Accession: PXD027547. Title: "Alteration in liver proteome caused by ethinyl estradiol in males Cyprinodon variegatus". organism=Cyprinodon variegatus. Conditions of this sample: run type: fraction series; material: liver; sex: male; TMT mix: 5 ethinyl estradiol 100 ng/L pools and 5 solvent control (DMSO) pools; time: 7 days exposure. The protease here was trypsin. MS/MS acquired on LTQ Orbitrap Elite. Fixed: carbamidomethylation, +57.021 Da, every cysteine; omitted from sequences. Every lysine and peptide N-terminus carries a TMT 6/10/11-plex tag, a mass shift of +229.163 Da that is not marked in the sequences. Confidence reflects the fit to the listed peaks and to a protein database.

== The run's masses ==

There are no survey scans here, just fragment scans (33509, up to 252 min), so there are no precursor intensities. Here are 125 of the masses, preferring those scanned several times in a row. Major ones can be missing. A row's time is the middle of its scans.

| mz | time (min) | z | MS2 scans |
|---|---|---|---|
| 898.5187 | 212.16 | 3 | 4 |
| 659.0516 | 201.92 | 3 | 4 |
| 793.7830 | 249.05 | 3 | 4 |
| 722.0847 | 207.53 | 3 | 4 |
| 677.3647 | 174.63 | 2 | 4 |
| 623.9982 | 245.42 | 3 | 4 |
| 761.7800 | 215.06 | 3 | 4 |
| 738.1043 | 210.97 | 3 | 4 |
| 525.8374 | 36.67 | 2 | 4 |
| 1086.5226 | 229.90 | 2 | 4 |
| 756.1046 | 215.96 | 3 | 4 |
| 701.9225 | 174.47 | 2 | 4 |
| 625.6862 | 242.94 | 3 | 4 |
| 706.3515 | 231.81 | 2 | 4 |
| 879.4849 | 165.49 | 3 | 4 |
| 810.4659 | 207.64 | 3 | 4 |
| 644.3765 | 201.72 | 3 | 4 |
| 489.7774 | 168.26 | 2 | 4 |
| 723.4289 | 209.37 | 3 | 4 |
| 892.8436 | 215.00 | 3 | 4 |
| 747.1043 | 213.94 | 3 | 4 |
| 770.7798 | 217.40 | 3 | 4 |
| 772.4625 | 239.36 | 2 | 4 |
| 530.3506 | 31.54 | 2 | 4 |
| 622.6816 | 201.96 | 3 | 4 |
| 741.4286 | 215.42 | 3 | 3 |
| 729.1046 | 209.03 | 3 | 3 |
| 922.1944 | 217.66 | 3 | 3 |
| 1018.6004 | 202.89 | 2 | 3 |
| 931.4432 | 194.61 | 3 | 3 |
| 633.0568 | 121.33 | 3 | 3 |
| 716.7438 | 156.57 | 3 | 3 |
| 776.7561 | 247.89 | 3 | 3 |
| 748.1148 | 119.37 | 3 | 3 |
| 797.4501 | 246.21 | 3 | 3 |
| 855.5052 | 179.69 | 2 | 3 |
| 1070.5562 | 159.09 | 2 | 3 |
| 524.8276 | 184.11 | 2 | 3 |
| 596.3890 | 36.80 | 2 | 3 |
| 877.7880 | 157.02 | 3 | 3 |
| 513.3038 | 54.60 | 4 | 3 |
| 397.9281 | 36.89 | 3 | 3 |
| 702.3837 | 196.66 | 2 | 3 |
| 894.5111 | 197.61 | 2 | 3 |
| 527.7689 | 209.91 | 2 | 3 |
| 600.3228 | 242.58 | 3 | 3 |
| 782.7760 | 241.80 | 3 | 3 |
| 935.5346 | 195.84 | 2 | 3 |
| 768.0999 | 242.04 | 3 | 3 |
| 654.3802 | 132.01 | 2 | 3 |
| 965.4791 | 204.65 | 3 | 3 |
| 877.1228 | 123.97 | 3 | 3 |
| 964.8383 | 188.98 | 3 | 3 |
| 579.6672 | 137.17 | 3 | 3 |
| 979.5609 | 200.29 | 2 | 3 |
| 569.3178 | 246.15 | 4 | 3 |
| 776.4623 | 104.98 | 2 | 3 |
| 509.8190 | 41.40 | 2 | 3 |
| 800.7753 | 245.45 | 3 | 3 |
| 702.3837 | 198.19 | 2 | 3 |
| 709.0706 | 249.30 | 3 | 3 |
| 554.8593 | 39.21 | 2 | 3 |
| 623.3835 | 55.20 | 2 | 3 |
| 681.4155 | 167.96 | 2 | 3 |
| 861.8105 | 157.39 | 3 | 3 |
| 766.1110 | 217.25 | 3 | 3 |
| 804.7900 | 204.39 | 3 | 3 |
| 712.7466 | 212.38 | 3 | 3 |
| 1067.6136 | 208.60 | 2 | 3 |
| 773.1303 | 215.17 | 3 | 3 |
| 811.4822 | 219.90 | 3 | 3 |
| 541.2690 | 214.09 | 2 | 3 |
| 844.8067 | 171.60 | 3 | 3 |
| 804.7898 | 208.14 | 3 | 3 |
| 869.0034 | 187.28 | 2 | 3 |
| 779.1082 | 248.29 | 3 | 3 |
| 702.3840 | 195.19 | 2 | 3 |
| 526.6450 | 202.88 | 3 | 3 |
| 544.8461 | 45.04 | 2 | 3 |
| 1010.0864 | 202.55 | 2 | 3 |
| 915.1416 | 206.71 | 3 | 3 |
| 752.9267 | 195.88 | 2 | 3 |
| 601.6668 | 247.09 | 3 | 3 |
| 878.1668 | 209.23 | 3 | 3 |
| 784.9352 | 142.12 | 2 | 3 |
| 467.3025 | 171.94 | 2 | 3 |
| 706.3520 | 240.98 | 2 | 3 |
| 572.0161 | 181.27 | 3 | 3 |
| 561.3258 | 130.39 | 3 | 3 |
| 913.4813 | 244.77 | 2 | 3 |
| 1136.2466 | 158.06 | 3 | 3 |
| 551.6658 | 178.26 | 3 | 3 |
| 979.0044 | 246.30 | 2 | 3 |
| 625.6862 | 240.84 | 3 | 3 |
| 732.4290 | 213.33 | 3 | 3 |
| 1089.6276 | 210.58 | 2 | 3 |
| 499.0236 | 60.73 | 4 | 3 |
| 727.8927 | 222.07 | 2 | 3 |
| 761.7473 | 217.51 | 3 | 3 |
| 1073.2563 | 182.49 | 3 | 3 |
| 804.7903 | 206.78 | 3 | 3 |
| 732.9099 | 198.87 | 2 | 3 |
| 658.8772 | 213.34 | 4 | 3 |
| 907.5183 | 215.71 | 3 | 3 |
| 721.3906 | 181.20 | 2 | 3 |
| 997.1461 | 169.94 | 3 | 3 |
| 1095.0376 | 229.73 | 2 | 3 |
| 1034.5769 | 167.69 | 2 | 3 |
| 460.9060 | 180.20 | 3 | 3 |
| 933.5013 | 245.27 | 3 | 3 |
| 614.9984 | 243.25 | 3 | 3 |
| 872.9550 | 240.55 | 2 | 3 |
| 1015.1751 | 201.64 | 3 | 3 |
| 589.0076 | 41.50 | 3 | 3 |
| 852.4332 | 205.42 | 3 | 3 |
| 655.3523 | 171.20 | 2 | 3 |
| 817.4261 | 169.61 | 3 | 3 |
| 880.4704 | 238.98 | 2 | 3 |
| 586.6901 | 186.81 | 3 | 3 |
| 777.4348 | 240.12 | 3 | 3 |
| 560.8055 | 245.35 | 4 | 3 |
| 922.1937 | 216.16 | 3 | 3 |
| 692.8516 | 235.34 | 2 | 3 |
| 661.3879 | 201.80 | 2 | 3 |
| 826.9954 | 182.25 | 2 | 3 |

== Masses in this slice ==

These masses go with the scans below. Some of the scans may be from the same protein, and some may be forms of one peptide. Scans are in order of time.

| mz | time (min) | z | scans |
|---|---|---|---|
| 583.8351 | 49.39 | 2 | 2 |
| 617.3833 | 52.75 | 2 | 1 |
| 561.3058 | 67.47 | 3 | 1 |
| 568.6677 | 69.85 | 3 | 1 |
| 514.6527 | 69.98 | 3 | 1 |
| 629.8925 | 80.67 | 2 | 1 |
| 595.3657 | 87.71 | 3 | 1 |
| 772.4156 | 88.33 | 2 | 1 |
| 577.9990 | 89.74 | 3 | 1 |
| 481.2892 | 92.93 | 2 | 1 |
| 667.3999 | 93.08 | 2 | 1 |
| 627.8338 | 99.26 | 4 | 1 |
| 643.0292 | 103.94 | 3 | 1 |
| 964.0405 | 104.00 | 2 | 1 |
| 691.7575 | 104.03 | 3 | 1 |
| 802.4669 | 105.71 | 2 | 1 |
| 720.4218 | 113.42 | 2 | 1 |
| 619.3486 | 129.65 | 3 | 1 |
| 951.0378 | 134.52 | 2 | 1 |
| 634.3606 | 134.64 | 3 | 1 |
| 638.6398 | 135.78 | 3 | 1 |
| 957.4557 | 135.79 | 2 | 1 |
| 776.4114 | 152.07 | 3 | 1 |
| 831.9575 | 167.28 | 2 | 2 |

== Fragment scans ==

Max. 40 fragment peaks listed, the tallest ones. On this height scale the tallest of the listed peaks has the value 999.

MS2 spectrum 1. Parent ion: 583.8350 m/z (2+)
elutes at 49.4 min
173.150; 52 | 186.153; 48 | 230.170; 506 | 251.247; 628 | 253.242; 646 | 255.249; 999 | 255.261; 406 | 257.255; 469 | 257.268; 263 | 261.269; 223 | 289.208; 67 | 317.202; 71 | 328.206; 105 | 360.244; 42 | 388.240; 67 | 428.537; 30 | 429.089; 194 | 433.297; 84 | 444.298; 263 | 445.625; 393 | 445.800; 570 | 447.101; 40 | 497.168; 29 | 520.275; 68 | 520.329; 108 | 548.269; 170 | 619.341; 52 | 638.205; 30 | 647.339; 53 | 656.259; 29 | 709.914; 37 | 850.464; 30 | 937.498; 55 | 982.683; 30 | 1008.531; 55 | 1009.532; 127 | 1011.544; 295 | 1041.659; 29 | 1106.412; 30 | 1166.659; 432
Possible peptides:
#1 SACVSGK [good, 90%]
Protein: Galectin (A0A3Q2G9V6)
Assignments: 433.297: y2, 520.329: y3, 850.464: y6, 317.202: b1, 388.240: b2, 548.269: b3, 647.339: b4, 289.208: a1, 360.244: a2, 520.275: a3, 619.341: a4, 1166.659: prec, 230.170: tag ion

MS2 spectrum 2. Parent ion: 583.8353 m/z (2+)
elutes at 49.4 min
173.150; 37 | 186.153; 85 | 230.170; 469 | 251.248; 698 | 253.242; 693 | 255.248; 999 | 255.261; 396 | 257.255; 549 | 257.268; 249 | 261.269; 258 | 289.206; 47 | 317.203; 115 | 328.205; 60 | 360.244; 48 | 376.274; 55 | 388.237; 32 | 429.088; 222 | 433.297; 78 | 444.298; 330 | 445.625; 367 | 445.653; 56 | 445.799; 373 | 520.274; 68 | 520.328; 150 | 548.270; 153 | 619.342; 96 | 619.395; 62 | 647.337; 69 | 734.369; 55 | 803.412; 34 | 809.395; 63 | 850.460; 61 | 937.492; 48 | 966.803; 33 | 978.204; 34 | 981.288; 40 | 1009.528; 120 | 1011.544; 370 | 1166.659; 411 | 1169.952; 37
The same precursor as scan 1 and at about the same time. Recurring here: scan 1's b1, b2, b3, b4, y2, y3 and y6.
Possible peptides:
#1 SACVSGK [good, 90%]
Protein: Galectin (A0A3Q2G9V6)
Assignments: 376.274: y1, 433.297: y2, 520.328: y3, 619.395: y4, 850.460: y6, 317.203: b1, 388.237: b2, 548.270: b3, 647.337: b4, 734.369: b5, 289.206: a1, 360.244: a2, 520.274: a3, 619.342: a4, 1166.659: prec, 230.170: tag ion

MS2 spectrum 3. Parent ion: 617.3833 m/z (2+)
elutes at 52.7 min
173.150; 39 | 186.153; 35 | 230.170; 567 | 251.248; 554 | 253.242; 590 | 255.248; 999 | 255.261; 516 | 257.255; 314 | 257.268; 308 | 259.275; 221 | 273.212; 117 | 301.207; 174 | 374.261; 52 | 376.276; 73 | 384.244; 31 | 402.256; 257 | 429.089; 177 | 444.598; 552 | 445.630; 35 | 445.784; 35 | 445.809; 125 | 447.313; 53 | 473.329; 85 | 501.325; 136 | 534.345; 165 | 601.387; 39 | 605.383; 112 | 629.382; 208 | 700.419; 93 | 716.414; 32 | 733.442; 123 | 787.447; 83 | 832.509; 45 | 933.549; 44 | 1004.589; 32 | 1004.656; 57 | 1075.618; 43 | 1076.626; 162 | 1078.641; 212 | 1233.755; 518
Possible peptides:
#1 ATVQASAK [firm, 99%]
Protein: Small ribosomal subunit protein mS31 (A0A3Q2DGW0)
Assignments: 376.276: y1, 447.313: y2, 534.345: y3, 605.383: y4, 733.442: y5, 832.509: y6, 933.549: y7, 301.207: b1, 402.256: b2, 501.325: b3, 629.382: b4, 700.419: b5, 787.447: b6, 716.414: y5-NH3, 384.244: b2-H2O, 273.212: a1, 374.261: a2, 473.329: a3, 601.387: a4, 1233.755: prec, 230.170: tag ion

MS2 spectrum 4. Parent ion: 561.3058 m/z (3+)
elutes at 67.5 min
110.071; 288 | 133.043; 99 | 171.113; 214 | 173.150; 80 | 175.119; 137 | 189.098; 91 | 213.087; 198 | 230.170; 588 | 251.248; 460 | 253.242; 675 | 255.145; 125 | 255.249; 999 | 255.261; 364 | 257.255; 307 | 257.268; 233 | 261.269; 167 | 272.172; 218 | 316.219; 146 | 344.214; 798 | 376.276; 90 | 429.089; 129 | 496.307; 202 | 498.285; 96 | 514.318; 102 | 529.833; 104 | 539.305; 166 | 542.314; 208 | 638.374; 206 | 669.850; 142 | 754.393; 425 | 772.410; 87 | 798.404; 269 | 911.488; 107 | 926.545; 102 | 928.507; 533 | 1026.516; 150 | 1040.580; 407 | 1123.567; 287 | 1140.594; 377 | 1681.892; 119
Possible peptides:
#1 NPTPDLCVQRPR [good, 90%]
Protein: L-threonine 3-dehydrogenase, mitochondrial (A0A3Q2DTY4)
Assignments: 175.119: y1, 272.172: y2, 928.507: y7, 1140.594: y9, 669.850: y11^2+, 344.214: b1, 542.314: b3, 754.393: b5, 255.145: y2-NH3, 539.305: y4-NH3, 638.374: y5-NH3, 798.404: y6-NH3, 911.488: y7-NH3, 1026.516: y8-NH3, 1123.567: y9-NH3, 316.219: a1, 514.318: a3, 1681.892: prec, 213.087: internal PD, 133.043: imm. C(cam), 230.170: tag ion

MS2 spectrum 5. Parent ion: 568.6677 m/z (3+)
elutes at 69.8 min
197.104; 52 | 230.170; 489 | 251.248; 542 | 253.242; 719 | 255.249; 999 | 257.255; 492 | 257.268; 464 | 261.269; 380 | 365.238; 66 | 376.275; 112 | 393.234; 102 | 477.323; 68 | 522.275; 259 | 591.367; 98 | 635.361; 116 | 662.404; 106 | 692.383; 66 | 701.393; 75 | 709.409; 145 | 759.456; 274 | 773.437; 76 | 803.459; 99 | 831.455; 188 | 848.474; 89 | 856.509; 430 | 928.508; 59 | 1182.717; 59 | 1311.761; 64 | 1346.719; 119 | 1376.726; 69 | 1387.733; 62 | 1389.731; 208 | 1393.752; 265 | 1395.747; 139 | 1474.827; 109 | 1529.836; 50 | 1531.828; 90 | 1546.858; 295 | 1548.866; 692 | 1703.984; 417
Possible peptides:
#1 YELGRPPANTK [firm, 99%]
Protein: 40S ribosomal protein S8 (A0A3Q2EBP2)
Assignments: 376.275: y1, 477.323: y2, 591.367: y3, 662.404: y4, 759.456: y5, 856.509: y6, 1182.717: y9, 1311.761: y10, 393.234: b1, 522.275: b2, 635.361: b3, 692.383: b4, 831.455: b5-NH3, 928.508: b6-NH3, 365.238: a1, 1703.984: prec, 230.170: tag ion

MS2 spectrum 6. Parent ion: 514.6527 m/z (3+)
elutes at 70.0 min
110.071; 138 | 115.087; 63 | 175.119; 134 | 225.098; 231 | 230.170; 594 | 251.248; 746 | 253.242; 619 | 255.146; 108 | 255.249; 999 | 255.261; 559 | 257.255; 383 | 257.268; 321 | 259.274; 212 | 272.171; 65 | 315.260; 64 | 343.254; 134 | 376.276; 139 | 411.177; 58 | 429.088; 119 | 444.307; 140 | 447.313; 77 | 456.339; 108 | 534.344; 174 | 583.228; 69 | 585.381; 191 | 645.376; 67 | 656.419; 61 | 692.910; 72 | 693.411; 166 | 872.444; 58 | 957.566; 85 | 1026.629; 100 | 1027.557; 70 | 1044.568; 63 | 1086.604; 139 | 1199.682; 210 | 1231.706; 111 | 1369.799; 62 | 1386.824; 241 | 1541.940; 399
Possible peptides:
#1 LIEAQEKPR [firm, 99%]
Protein: Spectrin beta, non-erythrocytic 1 (A0A3Q2FLU7)
Assignments: 175.119: y1, 272.171: y2, 957.566: y6, 1086.604: y7, 1199.682: y8, 343.254: b1, 456.339: b2, 585.381: b3, 656.419: b4, 255.146: y2-NH3, 315.260: a1, 1541.940: prec, 230.170: tag ion

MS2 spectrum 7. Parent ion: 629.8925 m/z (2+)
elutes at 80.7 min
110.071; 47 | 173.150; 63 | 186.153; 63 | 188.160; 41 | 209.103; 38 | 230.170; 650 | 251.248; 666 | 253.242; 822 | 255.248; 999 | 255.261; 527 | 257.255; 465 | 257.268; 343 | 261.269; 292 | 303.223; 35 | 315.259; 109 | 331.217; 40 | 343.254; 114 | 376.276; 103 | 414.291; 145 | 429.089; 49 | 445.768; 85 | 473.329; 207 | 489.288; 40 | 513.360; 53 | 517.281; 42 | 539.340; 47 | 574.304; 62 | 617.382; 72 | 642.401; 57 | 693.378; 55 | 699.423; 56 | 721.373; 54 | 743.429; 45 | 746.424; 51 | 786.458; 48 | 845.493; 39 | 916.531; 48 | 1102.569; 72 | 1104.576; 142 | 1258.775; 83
Possible peptides:
#1 LAVEGSPK [firm, 99%]
Protein: Protein sel-1 homolog 1 (A0A3Q2DFV6)
Assignments: 376.276: y1, 473.329: y2, 617.382: y4, 746.424: y5, 845.493: y6, 916.531: y7, 343.254: b1, 414.291: b2, 513.360: b3, 642.401: b4, 699.423: b5, 786.458: b6, 315.259: a1, 1258.775: prec, 230.170: tag ion
Another precursor seems to contribute: TGEGFYK [z=2] - 517.281: b3, 539.340: y2, 574.304: b4, 721.373: b5, 743.429: y4

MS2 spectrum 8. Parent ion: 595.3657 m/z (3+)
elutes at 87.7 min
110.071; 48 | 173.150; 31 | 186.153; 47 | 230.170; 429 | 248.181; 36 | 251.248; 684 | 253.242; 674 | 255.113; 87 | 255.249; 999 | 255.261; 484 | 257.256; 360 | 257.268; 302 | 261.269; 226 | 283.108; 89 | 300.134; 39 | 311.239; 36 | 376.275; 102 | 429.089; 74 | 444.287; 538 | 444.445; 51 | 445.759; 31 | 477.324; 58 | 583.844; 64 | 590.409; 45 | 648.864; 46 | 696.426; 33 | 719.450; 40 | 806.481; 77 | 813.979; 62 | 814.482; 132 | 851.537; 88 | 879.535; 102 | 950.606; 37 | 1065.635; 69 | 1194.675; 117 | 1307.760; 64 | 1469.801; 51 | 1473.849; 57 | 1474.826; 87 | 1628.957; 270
Possible peptides:
#1 YKEVSELTK [good, 90%]
Protein: Spectrin beta, non-erythrocytic 1 (A0A3Q2FLU7)
Assignments: 376.275: y1, 477.324: y2, 590.409: y3, 719.450: y4, 806.481: y5, 696.426: y8^2+, 879.535: b3, 1065.635: b5, 1194.675: b6, 1307.760: b7, 851.537: a3, 230.170: tag ion

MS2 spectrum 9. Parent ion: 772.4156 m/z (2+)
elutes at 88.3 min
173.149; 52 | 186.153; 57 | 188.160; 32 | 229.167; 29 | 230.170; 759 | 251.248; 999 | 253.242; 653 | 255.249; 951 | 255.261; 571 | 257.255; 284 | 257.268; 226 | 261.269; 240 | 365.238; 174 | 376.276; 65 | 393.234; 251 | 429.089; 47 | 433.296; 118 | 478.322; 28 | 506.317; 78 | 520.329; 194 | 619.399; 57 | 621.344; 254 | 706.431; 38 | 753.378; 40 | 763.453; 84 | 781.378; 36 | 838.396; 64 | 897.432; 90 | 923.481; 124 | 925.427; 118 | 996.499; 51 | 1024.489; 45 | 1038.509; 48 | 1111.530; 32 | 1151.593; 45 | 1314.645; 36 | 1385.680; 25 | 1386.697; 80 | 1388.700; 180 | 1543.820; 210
Possible peptides:
#1 YLDCGSVSGK [firm, 99%]
Protein: NPC intracellular cholesterol transporter 2 (A0A3Q2G757)
Assignments: 376.276: y1, 433.296: y2, 520.329: y3, 619.399: y4, 706.431: y5, 763.453: y6, 923.481: y7, 1038.509: y8, 1151.593: y9, 393.234: b1, 506.317: b2, 621.344: b3, 781.378: b4, 838.396: b5, 925.427: b6, 1024.489: b7, 1111.530: b8, 365.238: a1, 478.322: a2, 753.378: a4, 897.432: a6, 996.499: a7, 1543.820: prec, 230.170: tag ion

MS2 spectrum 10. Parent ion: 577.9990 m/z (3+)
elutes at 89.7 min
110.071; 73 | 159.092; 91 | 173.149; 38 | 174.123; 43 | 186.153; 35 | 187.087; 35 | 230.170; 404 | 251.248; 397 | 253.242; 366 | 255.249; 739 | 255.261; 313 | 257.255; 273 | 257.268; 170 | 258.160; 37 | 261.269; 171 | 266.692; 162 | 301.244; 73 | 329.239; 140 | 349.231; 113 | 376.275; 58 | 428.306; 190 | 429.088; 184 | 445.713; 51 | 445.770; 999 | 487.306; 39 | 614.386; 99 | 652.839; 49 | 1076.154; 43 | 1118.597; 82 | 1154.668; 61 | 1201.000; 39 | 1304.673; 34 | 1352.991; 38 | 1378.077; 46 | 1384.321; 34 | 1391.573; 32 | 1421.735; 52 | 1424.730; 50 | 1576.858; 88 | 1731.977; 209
Possible peptides:
#1 VVWVEENDKR [good, 90%]
Protein: RNA helicase (A0A3Q2DNS6)
Assignments: 266.692: y2^2+, 1118.597: y7, 1304.673: y8, 652.839: y8^2+, 329.239: b1, 428.306: b2, 614.386: b3, 301.244: a1, 1731.977: prec, 159.092: imm. W, 230.170: tag ion

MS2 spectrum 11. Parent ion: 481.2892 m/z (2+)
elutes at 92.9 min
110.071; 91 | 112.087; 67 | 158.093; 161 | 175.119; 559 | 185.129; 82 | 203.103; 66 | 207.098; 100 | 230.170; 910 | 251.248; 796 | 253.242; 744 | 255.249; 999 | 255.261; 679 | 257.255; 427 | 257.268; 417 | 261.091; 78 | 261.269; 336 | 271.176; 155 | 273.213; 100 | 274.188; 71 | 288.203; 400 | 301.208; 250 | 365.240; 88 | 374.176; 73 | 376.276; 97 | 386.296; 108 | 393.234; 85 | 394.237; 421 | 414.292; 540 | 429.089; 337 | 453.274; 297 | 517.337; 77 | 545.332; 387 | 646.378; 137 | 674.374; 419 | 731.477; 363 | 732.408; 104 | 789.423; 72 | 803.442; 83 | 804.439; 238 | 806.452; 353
Possible peptides: unidentified

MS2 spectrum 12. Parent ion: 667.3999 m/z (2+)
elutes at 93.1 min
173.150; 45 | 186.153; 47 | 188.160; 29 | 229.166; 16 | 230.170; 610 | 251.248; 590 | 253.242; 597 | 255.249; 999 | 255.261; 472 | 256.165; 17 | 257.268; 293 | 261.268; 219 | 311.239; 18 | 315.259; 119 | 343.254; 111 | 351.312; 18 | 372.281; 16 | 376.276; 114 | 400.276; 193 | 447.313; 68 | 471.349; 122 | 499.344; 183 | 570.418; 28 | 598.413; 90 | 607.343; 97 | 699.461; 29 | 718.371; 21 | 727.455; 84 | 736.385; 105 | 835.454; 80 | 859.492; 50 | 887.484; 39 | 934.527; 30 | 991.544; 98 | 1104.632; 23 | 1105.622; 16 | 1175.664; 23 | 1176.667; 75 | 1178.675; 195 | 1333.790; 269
Possible peptides:
#1 LGVVECAK [firm, 99%]
Protein: Proliferation-associated 2G4, b (A0A3Q2CZB4)
Assignments: 376.276: y1, 447.313: y2, 607.343: y3, 736.385: y4, 835.454: y5, 934.527: y6, 991.544: y7, 343.254: b1, 400.276: b2, 499.344: b3, 598.413: b4, 727.455: b5, 887.484: b6, 718.371: y4-H2O, 315.259: a1, 372.281: a2, 471.349: a3, 570.418: a4, 699.461: a5, 859.492: a6, 1333.790: prec, 256.165: internal GVV, 230.170: tag ion

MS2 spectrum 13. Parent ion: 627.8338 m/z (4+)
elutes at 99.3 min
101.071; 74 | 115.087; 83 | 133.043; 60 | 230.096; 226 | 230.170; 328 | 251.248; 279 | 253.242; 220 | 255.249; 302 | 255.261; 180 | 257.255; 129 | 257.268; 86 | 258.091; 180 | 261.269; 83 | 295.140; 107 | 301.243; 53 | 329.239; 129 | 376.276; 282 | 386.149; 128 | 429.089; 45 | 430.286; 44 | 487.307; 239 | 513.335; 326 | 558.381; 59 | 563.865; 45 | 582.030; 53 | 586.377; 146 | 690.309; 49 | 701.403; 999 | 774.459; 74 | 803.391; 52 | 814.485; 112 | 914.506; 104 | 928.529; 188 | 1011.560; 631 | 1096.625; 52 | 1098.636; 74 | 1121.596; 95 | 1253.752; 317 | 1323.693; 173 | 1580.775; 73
Possible peptides:
#1 VTGVDINPCPSQPCQLHK [firm, 99%]
Protein: NPC intracellular cholesterol transporter 2 (A0A3Q2G757)
Assignments: 376.276: y1, 513.335: y2, 914.506: y5, 1011.560: y6, 1323.693: y9, 1580.775: y11, 329.239: b1, 430.286: b2, 487.307: b3, 586.377: b4, 701.403: b5, 814.485: b6, 928.529: b7, 301.243: a1, 558.381: a4, 230.096: internal PC-CO, 258.091: internal PC, 386.149: internal QPC, 101.071: imm. Q, 133.043: imm. C(cam), 230.170: tag ion

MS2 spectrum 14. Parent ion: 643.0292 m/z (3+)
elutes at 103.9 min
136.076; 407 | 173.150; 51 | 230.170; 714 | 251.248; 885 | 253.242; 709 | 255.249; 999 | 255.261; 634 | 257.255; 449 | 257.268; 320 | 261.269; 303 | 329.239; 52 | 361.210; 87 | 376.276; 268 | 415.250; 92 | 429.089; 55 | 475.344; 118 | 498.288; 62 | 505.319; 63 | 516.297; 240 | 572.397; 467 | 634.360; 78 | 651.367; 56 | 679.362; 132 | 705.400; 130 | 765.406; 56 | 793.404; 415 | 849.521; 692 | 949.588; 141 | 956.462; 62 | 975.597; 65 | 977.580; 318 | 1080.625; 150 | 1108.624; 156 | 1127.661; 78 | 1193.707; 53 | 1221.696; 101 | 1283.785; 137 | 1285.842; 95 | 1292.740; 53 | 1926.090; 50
Possible peptides:
#1 GQTYNYQASLPVK [firm, 99%]
Protein: NPC intracellular cholesterol transporter 2 (A0A3Q2G757)
Assignments: 376.276: y1, 475.344: y2, 572.397: y3, 415.250: b2, 516.297: b3, 679.362: b4, 793.404: b5, 956.462: b6, 498.288: b3-H2O, 651.367: a4, 765.406: a5, 136.076: imm. Y, 230.170: tag ion
Another precursor seems to contribute: KFDQMLAEEK [z=3] - 505.319: y2, 634.360: y3, 705.400: y4, 849.521: b3, 977.580: b4, 1108.624: b5, 1292.740: b7

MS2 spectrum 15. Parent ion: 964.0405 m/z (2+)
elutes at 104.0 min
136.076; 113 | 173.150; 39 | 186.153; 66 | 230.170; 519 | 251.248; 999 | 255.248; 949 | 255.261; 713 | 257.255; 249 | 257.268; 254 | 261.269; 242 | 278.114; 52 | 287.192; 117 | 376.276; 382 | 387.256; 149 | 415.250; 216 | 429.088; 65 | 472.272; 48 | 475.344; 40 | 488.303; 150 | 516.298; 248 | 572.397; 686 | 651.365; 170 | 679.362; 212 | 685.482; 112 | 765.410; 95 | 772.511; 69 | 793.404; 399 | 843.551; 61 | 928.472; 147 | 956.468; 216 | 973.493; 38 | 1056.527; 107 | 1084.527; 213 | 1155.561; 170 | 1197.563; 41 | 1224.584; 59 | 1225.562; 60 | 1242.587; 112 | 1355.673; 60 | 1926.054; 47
Same neutral mass as scan 14, in a different charge state and at about the same time. The peaks in common include scan 14's b2, b3, b4, b5, b6, y1, y2 and y3.
Possible peptides:
#1 GQTYNYQASLPVK [firm, 99%]
Protein: NPC intracellular cholesterol transporter 2 (A0A3Q2G757)
Assignments: 376.276: y1, 475.344: y2, 572.397: y3, 685.482: y4, 772.511: y5, 843.551: y6, 287.192: b1, 415.250: b2, 516.298: b3, 679.362: b4, 793.404: b5, 956.468: b6, 1084.527: b7, 1155.561: b8, 1242.587: b9, 1355.673: b10, 1224.584: b9-H2O, 1225.562: b9-NH3, 387.256: a2, 488.303: a3, 651.365: a4, 765.410: a5, 928.472: a6, 1056.527: a7, 278.114: internal YN, 136.076: imm. Y, 230.170: tag ion

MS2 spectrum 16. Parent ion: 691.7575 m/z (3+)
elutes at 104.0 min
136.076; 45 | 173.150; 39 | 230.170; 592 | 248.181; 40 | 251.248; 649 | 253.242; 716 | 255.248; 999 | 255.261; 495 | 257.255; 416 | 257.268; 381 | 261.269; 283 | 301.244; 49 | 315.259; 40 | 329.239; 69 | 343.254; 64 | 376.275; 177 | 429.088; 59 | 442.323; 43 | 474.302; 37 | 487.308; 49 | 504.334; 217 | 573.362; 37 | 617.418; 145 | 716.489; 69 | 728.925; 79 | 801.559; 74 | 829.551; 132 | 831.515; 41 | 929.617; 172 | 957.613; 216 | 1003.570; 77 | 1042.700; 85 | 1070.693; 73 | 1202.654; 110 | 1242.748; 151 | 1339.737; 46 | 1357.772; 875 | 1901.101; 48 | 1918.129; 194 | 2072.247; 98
Possible peptides:
#1 IKEQLGDDVIQK [firm, 99%]
Protein: Phosphomannomutase (A0A3Q2DTR4)
Assignments: 376.275: y1, 504.334: y2, 617.418: y3, 716.489: y4, 831.515: y5, 1003.570: y7, 343.254: b1, 829.551: b3, 957.613: b4, 1070.693: b5, 1242.748: b7, 1357.772: b8, 728.925: b9^2+, 487.308: y2-NH3, 315.259: a1, 801.559: a3, 929.617: a4, 1042.700: a5, 230.170: tag ion

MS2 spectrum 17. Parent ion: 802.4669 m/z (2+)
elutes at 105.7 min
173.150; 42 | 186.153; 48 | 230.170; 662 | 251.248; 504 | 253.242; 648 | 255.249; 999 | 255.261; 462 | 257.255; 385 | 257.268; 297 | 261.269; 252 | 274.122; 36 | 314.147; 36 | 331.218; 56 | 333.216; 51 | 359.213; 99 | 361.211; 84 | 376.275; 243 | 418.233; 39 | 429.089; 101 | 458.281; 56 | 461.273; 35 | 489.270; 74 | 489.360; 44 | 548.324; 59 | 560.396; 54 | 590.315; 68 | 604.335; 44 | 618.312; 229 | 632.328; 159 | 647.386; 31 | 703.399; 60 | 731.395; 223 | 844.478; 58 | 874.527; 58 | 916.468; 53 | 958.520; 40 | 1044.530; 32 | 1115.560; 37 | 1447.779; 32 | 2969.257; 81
Possible peptides:
#1 MGAEIANQALK [firm, 99%]
Protein: Proliferation-associated 2G4, b (A0A3Q2CZB4)
Assignments: 376.275: y1, 489.360: y2, 560.396: y3, 361.211: b1, 418.233: b2, 489.270: b3, 618.312: b4, 731.395: b5, 916.468: b7, 1044.530: b8, 1115.560: b9, 333.216: a1, 461.273: a3, 590.315: a4, 703.399: a5, 230.170: tag ion

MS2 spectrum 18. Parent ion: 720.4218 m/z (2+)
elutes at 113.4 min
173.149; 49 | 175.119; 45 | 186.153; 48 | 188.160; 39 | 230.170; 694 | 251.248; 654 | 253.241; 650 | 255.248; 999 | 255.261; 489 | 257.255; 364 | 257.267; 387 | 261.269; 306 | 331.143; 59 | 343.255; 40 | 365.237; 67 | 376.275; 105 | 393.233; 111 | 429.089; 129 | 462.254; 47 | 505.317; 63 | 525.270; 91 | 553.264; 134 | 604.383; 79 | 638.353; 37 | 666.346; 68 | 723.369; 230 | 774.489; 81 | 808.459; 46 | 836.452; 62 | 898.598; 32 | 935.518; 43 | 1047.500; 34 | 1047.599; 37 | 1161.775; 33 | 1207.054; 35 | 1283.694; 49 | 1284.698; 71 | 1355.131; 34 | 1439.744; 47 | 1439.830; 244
Possible peptides:
#1 YCLGIVEK [firm, 99%]
Protein: Phosphomannomutase (A0A3Q2DTR4)
Assignments: 376.275: y1, 505.317: y2, 604.383: y3, 774.489: y5, 1047.599: y7, 393.233: b1, 553.264: b2, 666.346: b3, 723.369: b4, 836.452: b5, 935.518: b6, 365.237: a1, 525.270: a2, 638.353: a3, 808.459: a5, 1439.830: prec, 230.170: tag ion

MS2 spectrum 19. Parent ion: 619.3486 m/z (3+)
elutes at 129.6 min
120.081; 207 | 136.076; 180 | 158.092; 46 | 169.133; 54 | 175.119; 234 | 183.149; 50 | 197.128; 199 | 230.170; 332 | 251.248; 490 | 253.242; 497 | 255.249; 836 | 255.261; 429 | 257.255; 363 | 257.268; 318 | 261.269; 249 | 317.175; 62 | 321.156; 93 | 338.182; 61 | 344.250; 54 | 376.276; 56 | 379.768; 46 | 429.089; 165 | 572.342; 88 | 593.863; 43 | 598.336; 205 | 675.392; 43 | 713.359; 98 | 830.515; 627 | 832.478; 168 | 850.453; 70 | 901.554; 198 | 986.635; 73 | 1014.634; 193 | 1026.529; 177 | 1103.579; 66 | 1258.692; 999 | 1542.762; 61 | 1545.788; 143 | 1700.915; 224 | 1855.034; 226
Possible peptides:
#1 KGADALEDFLYR [firm, 99%]
Protein: RNA helicase (A0A3Q2DNS6)
Assignments: 175.119: y1, 338.182: y2, 598.336: y4, 713.359: y5, 1026.529: y8, 830.515: b4, 901.554: b5, 1014.634: b6, 572.342: b7^2+, 158.092: y1-NH3, 321.156: y2-NH3, 986.635: a6, 120.081: imm. F, 136.076: imm. Y, 230.170: tag ion

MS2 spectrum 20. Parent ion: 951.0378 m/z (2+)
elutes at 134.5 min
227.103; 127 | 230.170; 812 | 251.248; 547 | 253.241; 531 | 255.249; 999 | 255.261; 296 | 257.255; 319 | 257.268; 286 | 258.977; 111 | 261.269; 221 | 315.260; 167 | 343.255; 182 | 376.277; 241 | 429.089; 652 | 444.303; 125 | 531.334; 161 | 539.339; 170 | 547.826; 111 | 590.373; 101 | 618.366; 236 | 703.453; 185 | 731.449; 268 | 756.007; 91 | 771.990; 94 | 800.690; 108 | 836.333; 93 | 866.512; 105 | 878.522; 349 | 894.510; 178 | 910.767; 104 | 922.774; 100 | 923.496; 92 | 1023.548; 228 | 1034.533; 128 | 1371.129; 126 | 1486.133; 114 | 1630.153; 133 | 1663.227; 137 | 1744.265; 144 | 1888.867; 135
Possible peptides:
#1 ITSSLYEPELYK [firm, 99%]
Protein: Proliferation-associated 2G4, b (A0A3Q2CZB4)
Assignments: 376.277: y1, 539.339: y2, 878.522: y5, 343.255: b1, 444.303: b2, 531.334: b3, 618.366: b4, 731.449: b5, 894.510: b6, 1023.548: b7, 315.260: a1, 590.373: a4, 703.453: a5, 230.170: tag ion

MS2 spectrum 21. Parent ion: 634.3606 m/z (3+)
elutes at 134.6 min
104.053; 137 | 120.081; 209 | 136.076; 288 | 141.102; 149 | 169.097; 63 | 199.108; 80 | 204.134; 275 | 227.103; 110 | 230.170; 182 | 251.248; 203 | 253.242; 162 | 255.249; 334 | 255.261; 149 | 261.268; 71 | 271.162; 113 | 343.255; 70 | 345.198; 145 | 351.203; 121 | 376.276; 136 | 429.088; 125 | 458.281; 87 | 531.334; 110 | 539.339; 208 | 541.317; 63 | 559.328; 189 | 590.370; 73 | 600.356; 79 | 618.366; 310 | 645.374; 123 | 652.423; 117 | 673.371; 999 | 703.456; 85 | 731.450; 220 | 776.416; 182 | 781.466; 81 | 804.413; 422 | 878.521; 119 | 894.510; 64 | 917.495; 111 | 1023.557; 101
Same neutral mass as scan 20, in a different charge state and at about the same time. Recurring here: scan 20's b3, b4, b5, b6, b7, y1, y2 and y5.
Possible peptides:
#1 ITSSLYEPELYK [firm, 99%]
Protein: Proliferation-associated 2G4, b (A0A3Q2CZB4)
Assignments: 376.276: y1, 539.339: y2, 652.423: y3, 781.466: y4, 878.521: y5, 343.255: b1, 531.334: b3, 618.366: b4, 731.450: b5, 894.510: b6, 1023.557: b7, 600.356: b4-H2O, 590.370: a4, 703.456: a5, 136.076: imm. Y, 230.170: tag ion

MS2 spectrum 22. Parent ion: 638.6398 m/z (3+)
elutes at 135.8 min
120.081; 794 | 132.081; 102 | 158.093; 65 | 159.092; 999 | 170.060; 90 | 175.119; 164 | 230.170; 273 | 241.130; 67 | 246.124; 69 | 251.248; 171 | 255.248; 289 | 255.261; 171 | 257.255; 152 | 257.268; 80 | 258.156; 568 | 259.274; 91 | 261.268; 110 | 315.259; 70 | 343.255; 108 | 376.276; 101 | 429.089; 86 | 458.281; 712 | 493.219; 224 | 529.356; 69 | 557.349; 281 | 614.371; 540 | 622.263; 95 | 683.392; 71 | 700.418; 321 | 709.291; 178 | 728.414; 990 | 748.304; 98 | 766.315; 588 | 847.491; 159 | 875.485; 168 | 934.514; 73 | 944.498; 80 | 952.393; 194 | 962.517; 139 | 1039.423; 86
Possible peptides:
#1 LDVGNFSWGSEGCTR [firm, 99%]
Protein: 40S ribosomal protein S8 (A0A3Q2EBP2)
Assignments: 175.119: y1, 493.219: y4, 622.263: y5, 709.291: y6, 766.315: y7, 952.393: y8, 1039.423: y9, 343.255: b1, 458.281: b2, 557.349: b3, 614.371: b4, 728.414: b5, 875.485: b6, 962.517: b7, 158.093: y1-NH3, 258.156: y2-H2O, 748.304: y7-H2O, 944.498: b7-H2O, 315.259: a1, 529.356: a3, 700.418: a5, 847.491: a6, 934.514: a7, 120.081: imm. F, 159.092: imm. W, 230.170: tag ion

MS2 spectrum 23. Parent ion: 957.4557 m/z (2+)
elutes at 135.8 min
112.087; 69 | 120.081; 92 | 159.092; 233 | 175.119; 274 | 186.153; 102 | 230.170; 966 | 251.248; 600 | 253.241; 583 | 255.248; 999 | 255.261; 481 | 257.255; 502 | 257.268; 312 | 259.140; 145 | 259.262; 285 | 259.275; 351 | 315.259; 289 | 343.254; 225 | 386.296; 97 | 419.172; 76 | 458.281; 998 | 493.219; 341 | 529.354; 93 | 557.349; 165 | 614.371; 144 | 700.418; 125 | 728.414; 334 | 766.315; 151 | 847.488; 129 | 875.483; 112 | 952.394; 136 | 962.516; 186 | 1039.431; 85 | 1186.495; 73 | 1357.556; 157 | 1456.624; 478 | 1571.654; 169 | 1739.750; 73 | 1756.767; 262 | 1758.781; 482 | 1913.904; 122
Same neutral mass as scan 22, at another charge and at about the same time. The peaks in common include that scan's b5, b6, b7, y1, y4, y7, y8 and y9.
Possible peptides:
#1 LDVGNFSWGSEGCTR [firm, 99%]
Protein: 40S ribosomal protein S8 (A0A3Q2EBP2)
Assignments: 175.119: y1, 493.219: y4, 766.315: y7, 952.394: y8, 1039.431: y9, 1186.495: y10, 1357.556: y12, 1456.624: y13, 1571.654: y14, 343.254: b1, 458.281: b2, 557.349: b3, 614.371: b4, 728.414: b5, 875.483: b6, 962.516: b7, 259.140: y2-NH3, 419.172: y3-NH3, 315.259: a1, 529.354: a3, 700.418: a5, 847.488: a6, 1913.904: prec, 112.087: imm. R-NH3, 120.081: imm. F, 159.092: imm. W, 230.170: tag ion

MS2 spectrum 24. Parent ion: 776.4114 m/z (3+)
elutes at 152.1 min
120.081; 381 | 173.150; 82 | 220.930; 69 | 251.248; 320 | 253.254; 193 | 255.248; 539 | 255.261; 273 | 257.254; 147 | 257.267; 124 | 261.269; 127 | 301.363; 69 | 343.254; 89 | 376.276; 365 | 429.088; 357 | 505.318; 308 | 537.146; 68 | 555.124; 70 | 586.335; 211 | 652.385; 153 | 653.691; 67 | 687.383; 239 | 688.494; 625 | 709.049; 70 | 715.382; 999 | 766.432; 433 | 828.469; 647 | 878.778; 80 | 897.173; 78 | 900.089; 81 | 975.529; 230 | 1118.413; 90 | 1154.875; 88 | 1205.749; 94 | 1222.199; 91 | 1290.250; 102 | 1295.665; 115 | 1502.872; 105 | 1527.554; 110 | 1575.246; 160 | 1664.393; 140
Possible peptides:
#1 LENELFSGGNTGINFEK [good, 90%]
Protein: RNA helicase (A0A3Q2DNS6)
Assignments: 376.276: y1, 505.318: y2, 652.385: y3, 766.432: y4, 343.254: b1, 586.335: b3, 715.382: b4, 828.469: b5, 975.529: b6, 687.383: a4, 120.081: imm. F

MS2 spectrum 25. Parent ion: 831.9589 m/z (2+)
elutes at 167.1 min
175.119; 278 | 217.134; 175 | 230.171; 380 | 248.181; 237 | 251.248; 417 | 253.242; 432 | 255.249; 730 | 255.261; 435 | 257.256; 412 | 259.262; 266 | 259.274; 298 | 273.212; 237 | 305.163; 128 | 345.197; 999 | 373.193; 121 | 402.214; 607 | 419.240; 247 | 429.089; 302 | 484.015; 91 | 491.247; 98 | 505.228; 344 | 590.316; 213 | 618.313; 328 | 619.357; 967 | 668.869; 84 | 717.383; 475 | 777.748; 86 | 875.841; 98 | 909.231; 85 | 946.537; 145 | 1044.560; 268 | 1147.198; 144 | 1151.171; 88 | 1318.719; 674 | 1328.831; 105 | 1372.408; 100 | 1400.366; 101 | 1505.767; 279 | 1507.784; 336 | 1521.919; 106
Possible peptides:
#1 N[Deamidated]CIVLVDSLPFR [firm, 99%]
Protein: 40S ribosomal protein S8 (A0A3Q2EBP2)
Assignments: 175.119: y1, 419.240: y3, 619.357: y5, 946.537: y8, 1318.719: y11, 345.197: b1, 505.228: b2, 618.313: b3, 717.383: b4, 1044.560: b7, 305.163: y2-NH3, 402.214: y3-NH3, 590.316: a3, 373.193: internal CIV, 230.171: tag ion

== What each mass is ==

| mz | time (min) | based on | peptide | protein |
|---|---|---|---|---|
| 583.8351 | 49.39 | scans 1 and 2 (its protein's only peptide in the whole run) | SACVSGK | Galectin (A0A3Q2G9V6) (rests on one peptide) |
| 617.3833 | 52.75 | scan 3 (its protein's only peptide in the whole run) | ATVQASAK | Small ribosomal subunit protein mS31 (A0A3Q2DGW0) (rests on one peptide) |
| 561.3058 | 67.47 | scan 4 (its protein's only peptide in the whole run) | NPTPDLCVQRPR | L-threonine 3-dehydrogenase, mitochondrial (A0A3Q2DTY4) (rests on one peptide) |
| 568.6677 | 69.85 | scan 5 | YELGRPPANTK | 40S ribosomal protein S8 (A0A3Q2EBP2) |
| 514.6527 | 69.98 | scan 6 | LIEAQEKPR | Spectrin beta, non-erythrocytic 1 (A0A3Q2FLU7) |
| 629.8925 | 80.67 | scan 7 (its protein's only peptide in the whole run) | LAVEGSPK | Protein sel-1 homolog 1 (A0A3Q2DFV6) (rests on one peptide) |
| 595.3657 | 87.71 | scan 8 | YKEVSELTK | Spectrin beta, non-erythrocytic 1 (A0A3Q2FLU7) |
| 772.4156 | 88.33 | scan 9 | YLDCGSVSGK | NPC intracellular cholesterol transporter 2 (A0A3Q2G757) |
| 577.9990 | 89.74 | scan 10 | VVWVEENDKR | RNA helicase (A0A3Q2DNS6) |
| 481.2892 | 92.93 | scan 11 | unlabelled | - |
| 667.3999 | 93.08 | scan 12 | LGVVECAK | Proliferation-associated 2G4, b (A0A3Q2CZB4) |
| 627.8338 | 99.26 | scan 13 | VTGVDINPCPSQPCQLHK | NPC intracellular cholesterol transporter 2 (A0A3Q2G757) |
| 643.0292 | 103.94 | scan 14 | GQTYNYQASLPVK | NPC intracellular cholesterol transporter 2 (A0A3Q2G757) |
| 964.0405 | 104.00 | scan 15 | GQTYNYQASLPVK | NPC intracellular cholesterol transporter 2 (A0A3Q2G757) |
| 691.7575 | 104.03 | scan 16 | IKEQLGDDVIQK | Phosphomannomutase (A0A3Q2DTR4) |
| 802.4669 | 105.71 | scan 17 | MGAEIANQALK | Proliferation-associated 2G4, b (A0A3Q2CZB4) |
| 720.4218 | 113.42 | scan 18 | YCLGIVEK | Phosphomannomutase (A0A3Q2DTR4) |
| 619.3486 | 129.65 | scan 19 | KGADALEDFLYR | RNA helicase (A0A3Q2DNS6) |
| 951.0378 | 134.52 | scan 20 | ITSSLYEPELYK | Proliferation-associated 2G4, b (A0A3Q2CZB4) |
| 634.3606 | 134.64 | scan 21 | ITSSLYEPELYK | Proliferation-associated 2G4, b (A0A3Q2CZB4) |
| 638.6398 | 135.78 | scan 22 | LDVGNFSWGSEGCTR | 40S ribosomal protein S8 (A0A3Q2EBP2) |
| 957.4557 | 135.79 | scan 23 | LDVGNFSWGSEGCTR | 40S ribosomal protein S8 (A0A3Q2EBP2) |
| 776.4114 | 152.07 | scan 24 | LENELFSGGNTGINFEK | RNA helicase (A0A3Q2DNS6) |
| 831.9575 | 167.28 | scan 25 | N[Deamidated]CIVLVDSLPFR | 40S ribosomal protein S8 (A0A3Q2EBP2) |

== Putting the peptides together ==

- Scans 5, 22, 23 and 25: 3 peptides of 40S ribosomal protein S8 (A0A3Q2EBP2). These scans cover residues 57-67, 90-104 and 129-140 of its 238 residues.
- Scans 6 and 8: 2 peptides of Spectrin beta, non-erythrocytic 1 (A0A3Q2FLU7). These scans cover residues 709-717 and 1810-1818 of its 1991 residues.
- Scans 9, 13, 14 and 15: 3 peptides of NPC intracellular cholesterol transporter 2 (A0A3Q2G757). These scans cover residues 42-69 and 122-134 of its 167 residues.
- Scans 10, 19 and 24: 3 peptides of RNA helicase (A0A3Q2DNS6). These scans cover residues 162-178, 439-448 and 472-483 of its 673 residues.
- Scans 12, 17, 20 and 21: 3 peptides of Proliferation-associated 2G4, b (A0A3Q2CZB4). These scans cover residues 23-33, 291-298 and 333-344 of its 392 residues.
- Scans 16 and 18: 2 peptides of Phosphomannomutase (A0A3Q2DTR4). These scans cover residues 55-66 and 194-201 of its 250 residues.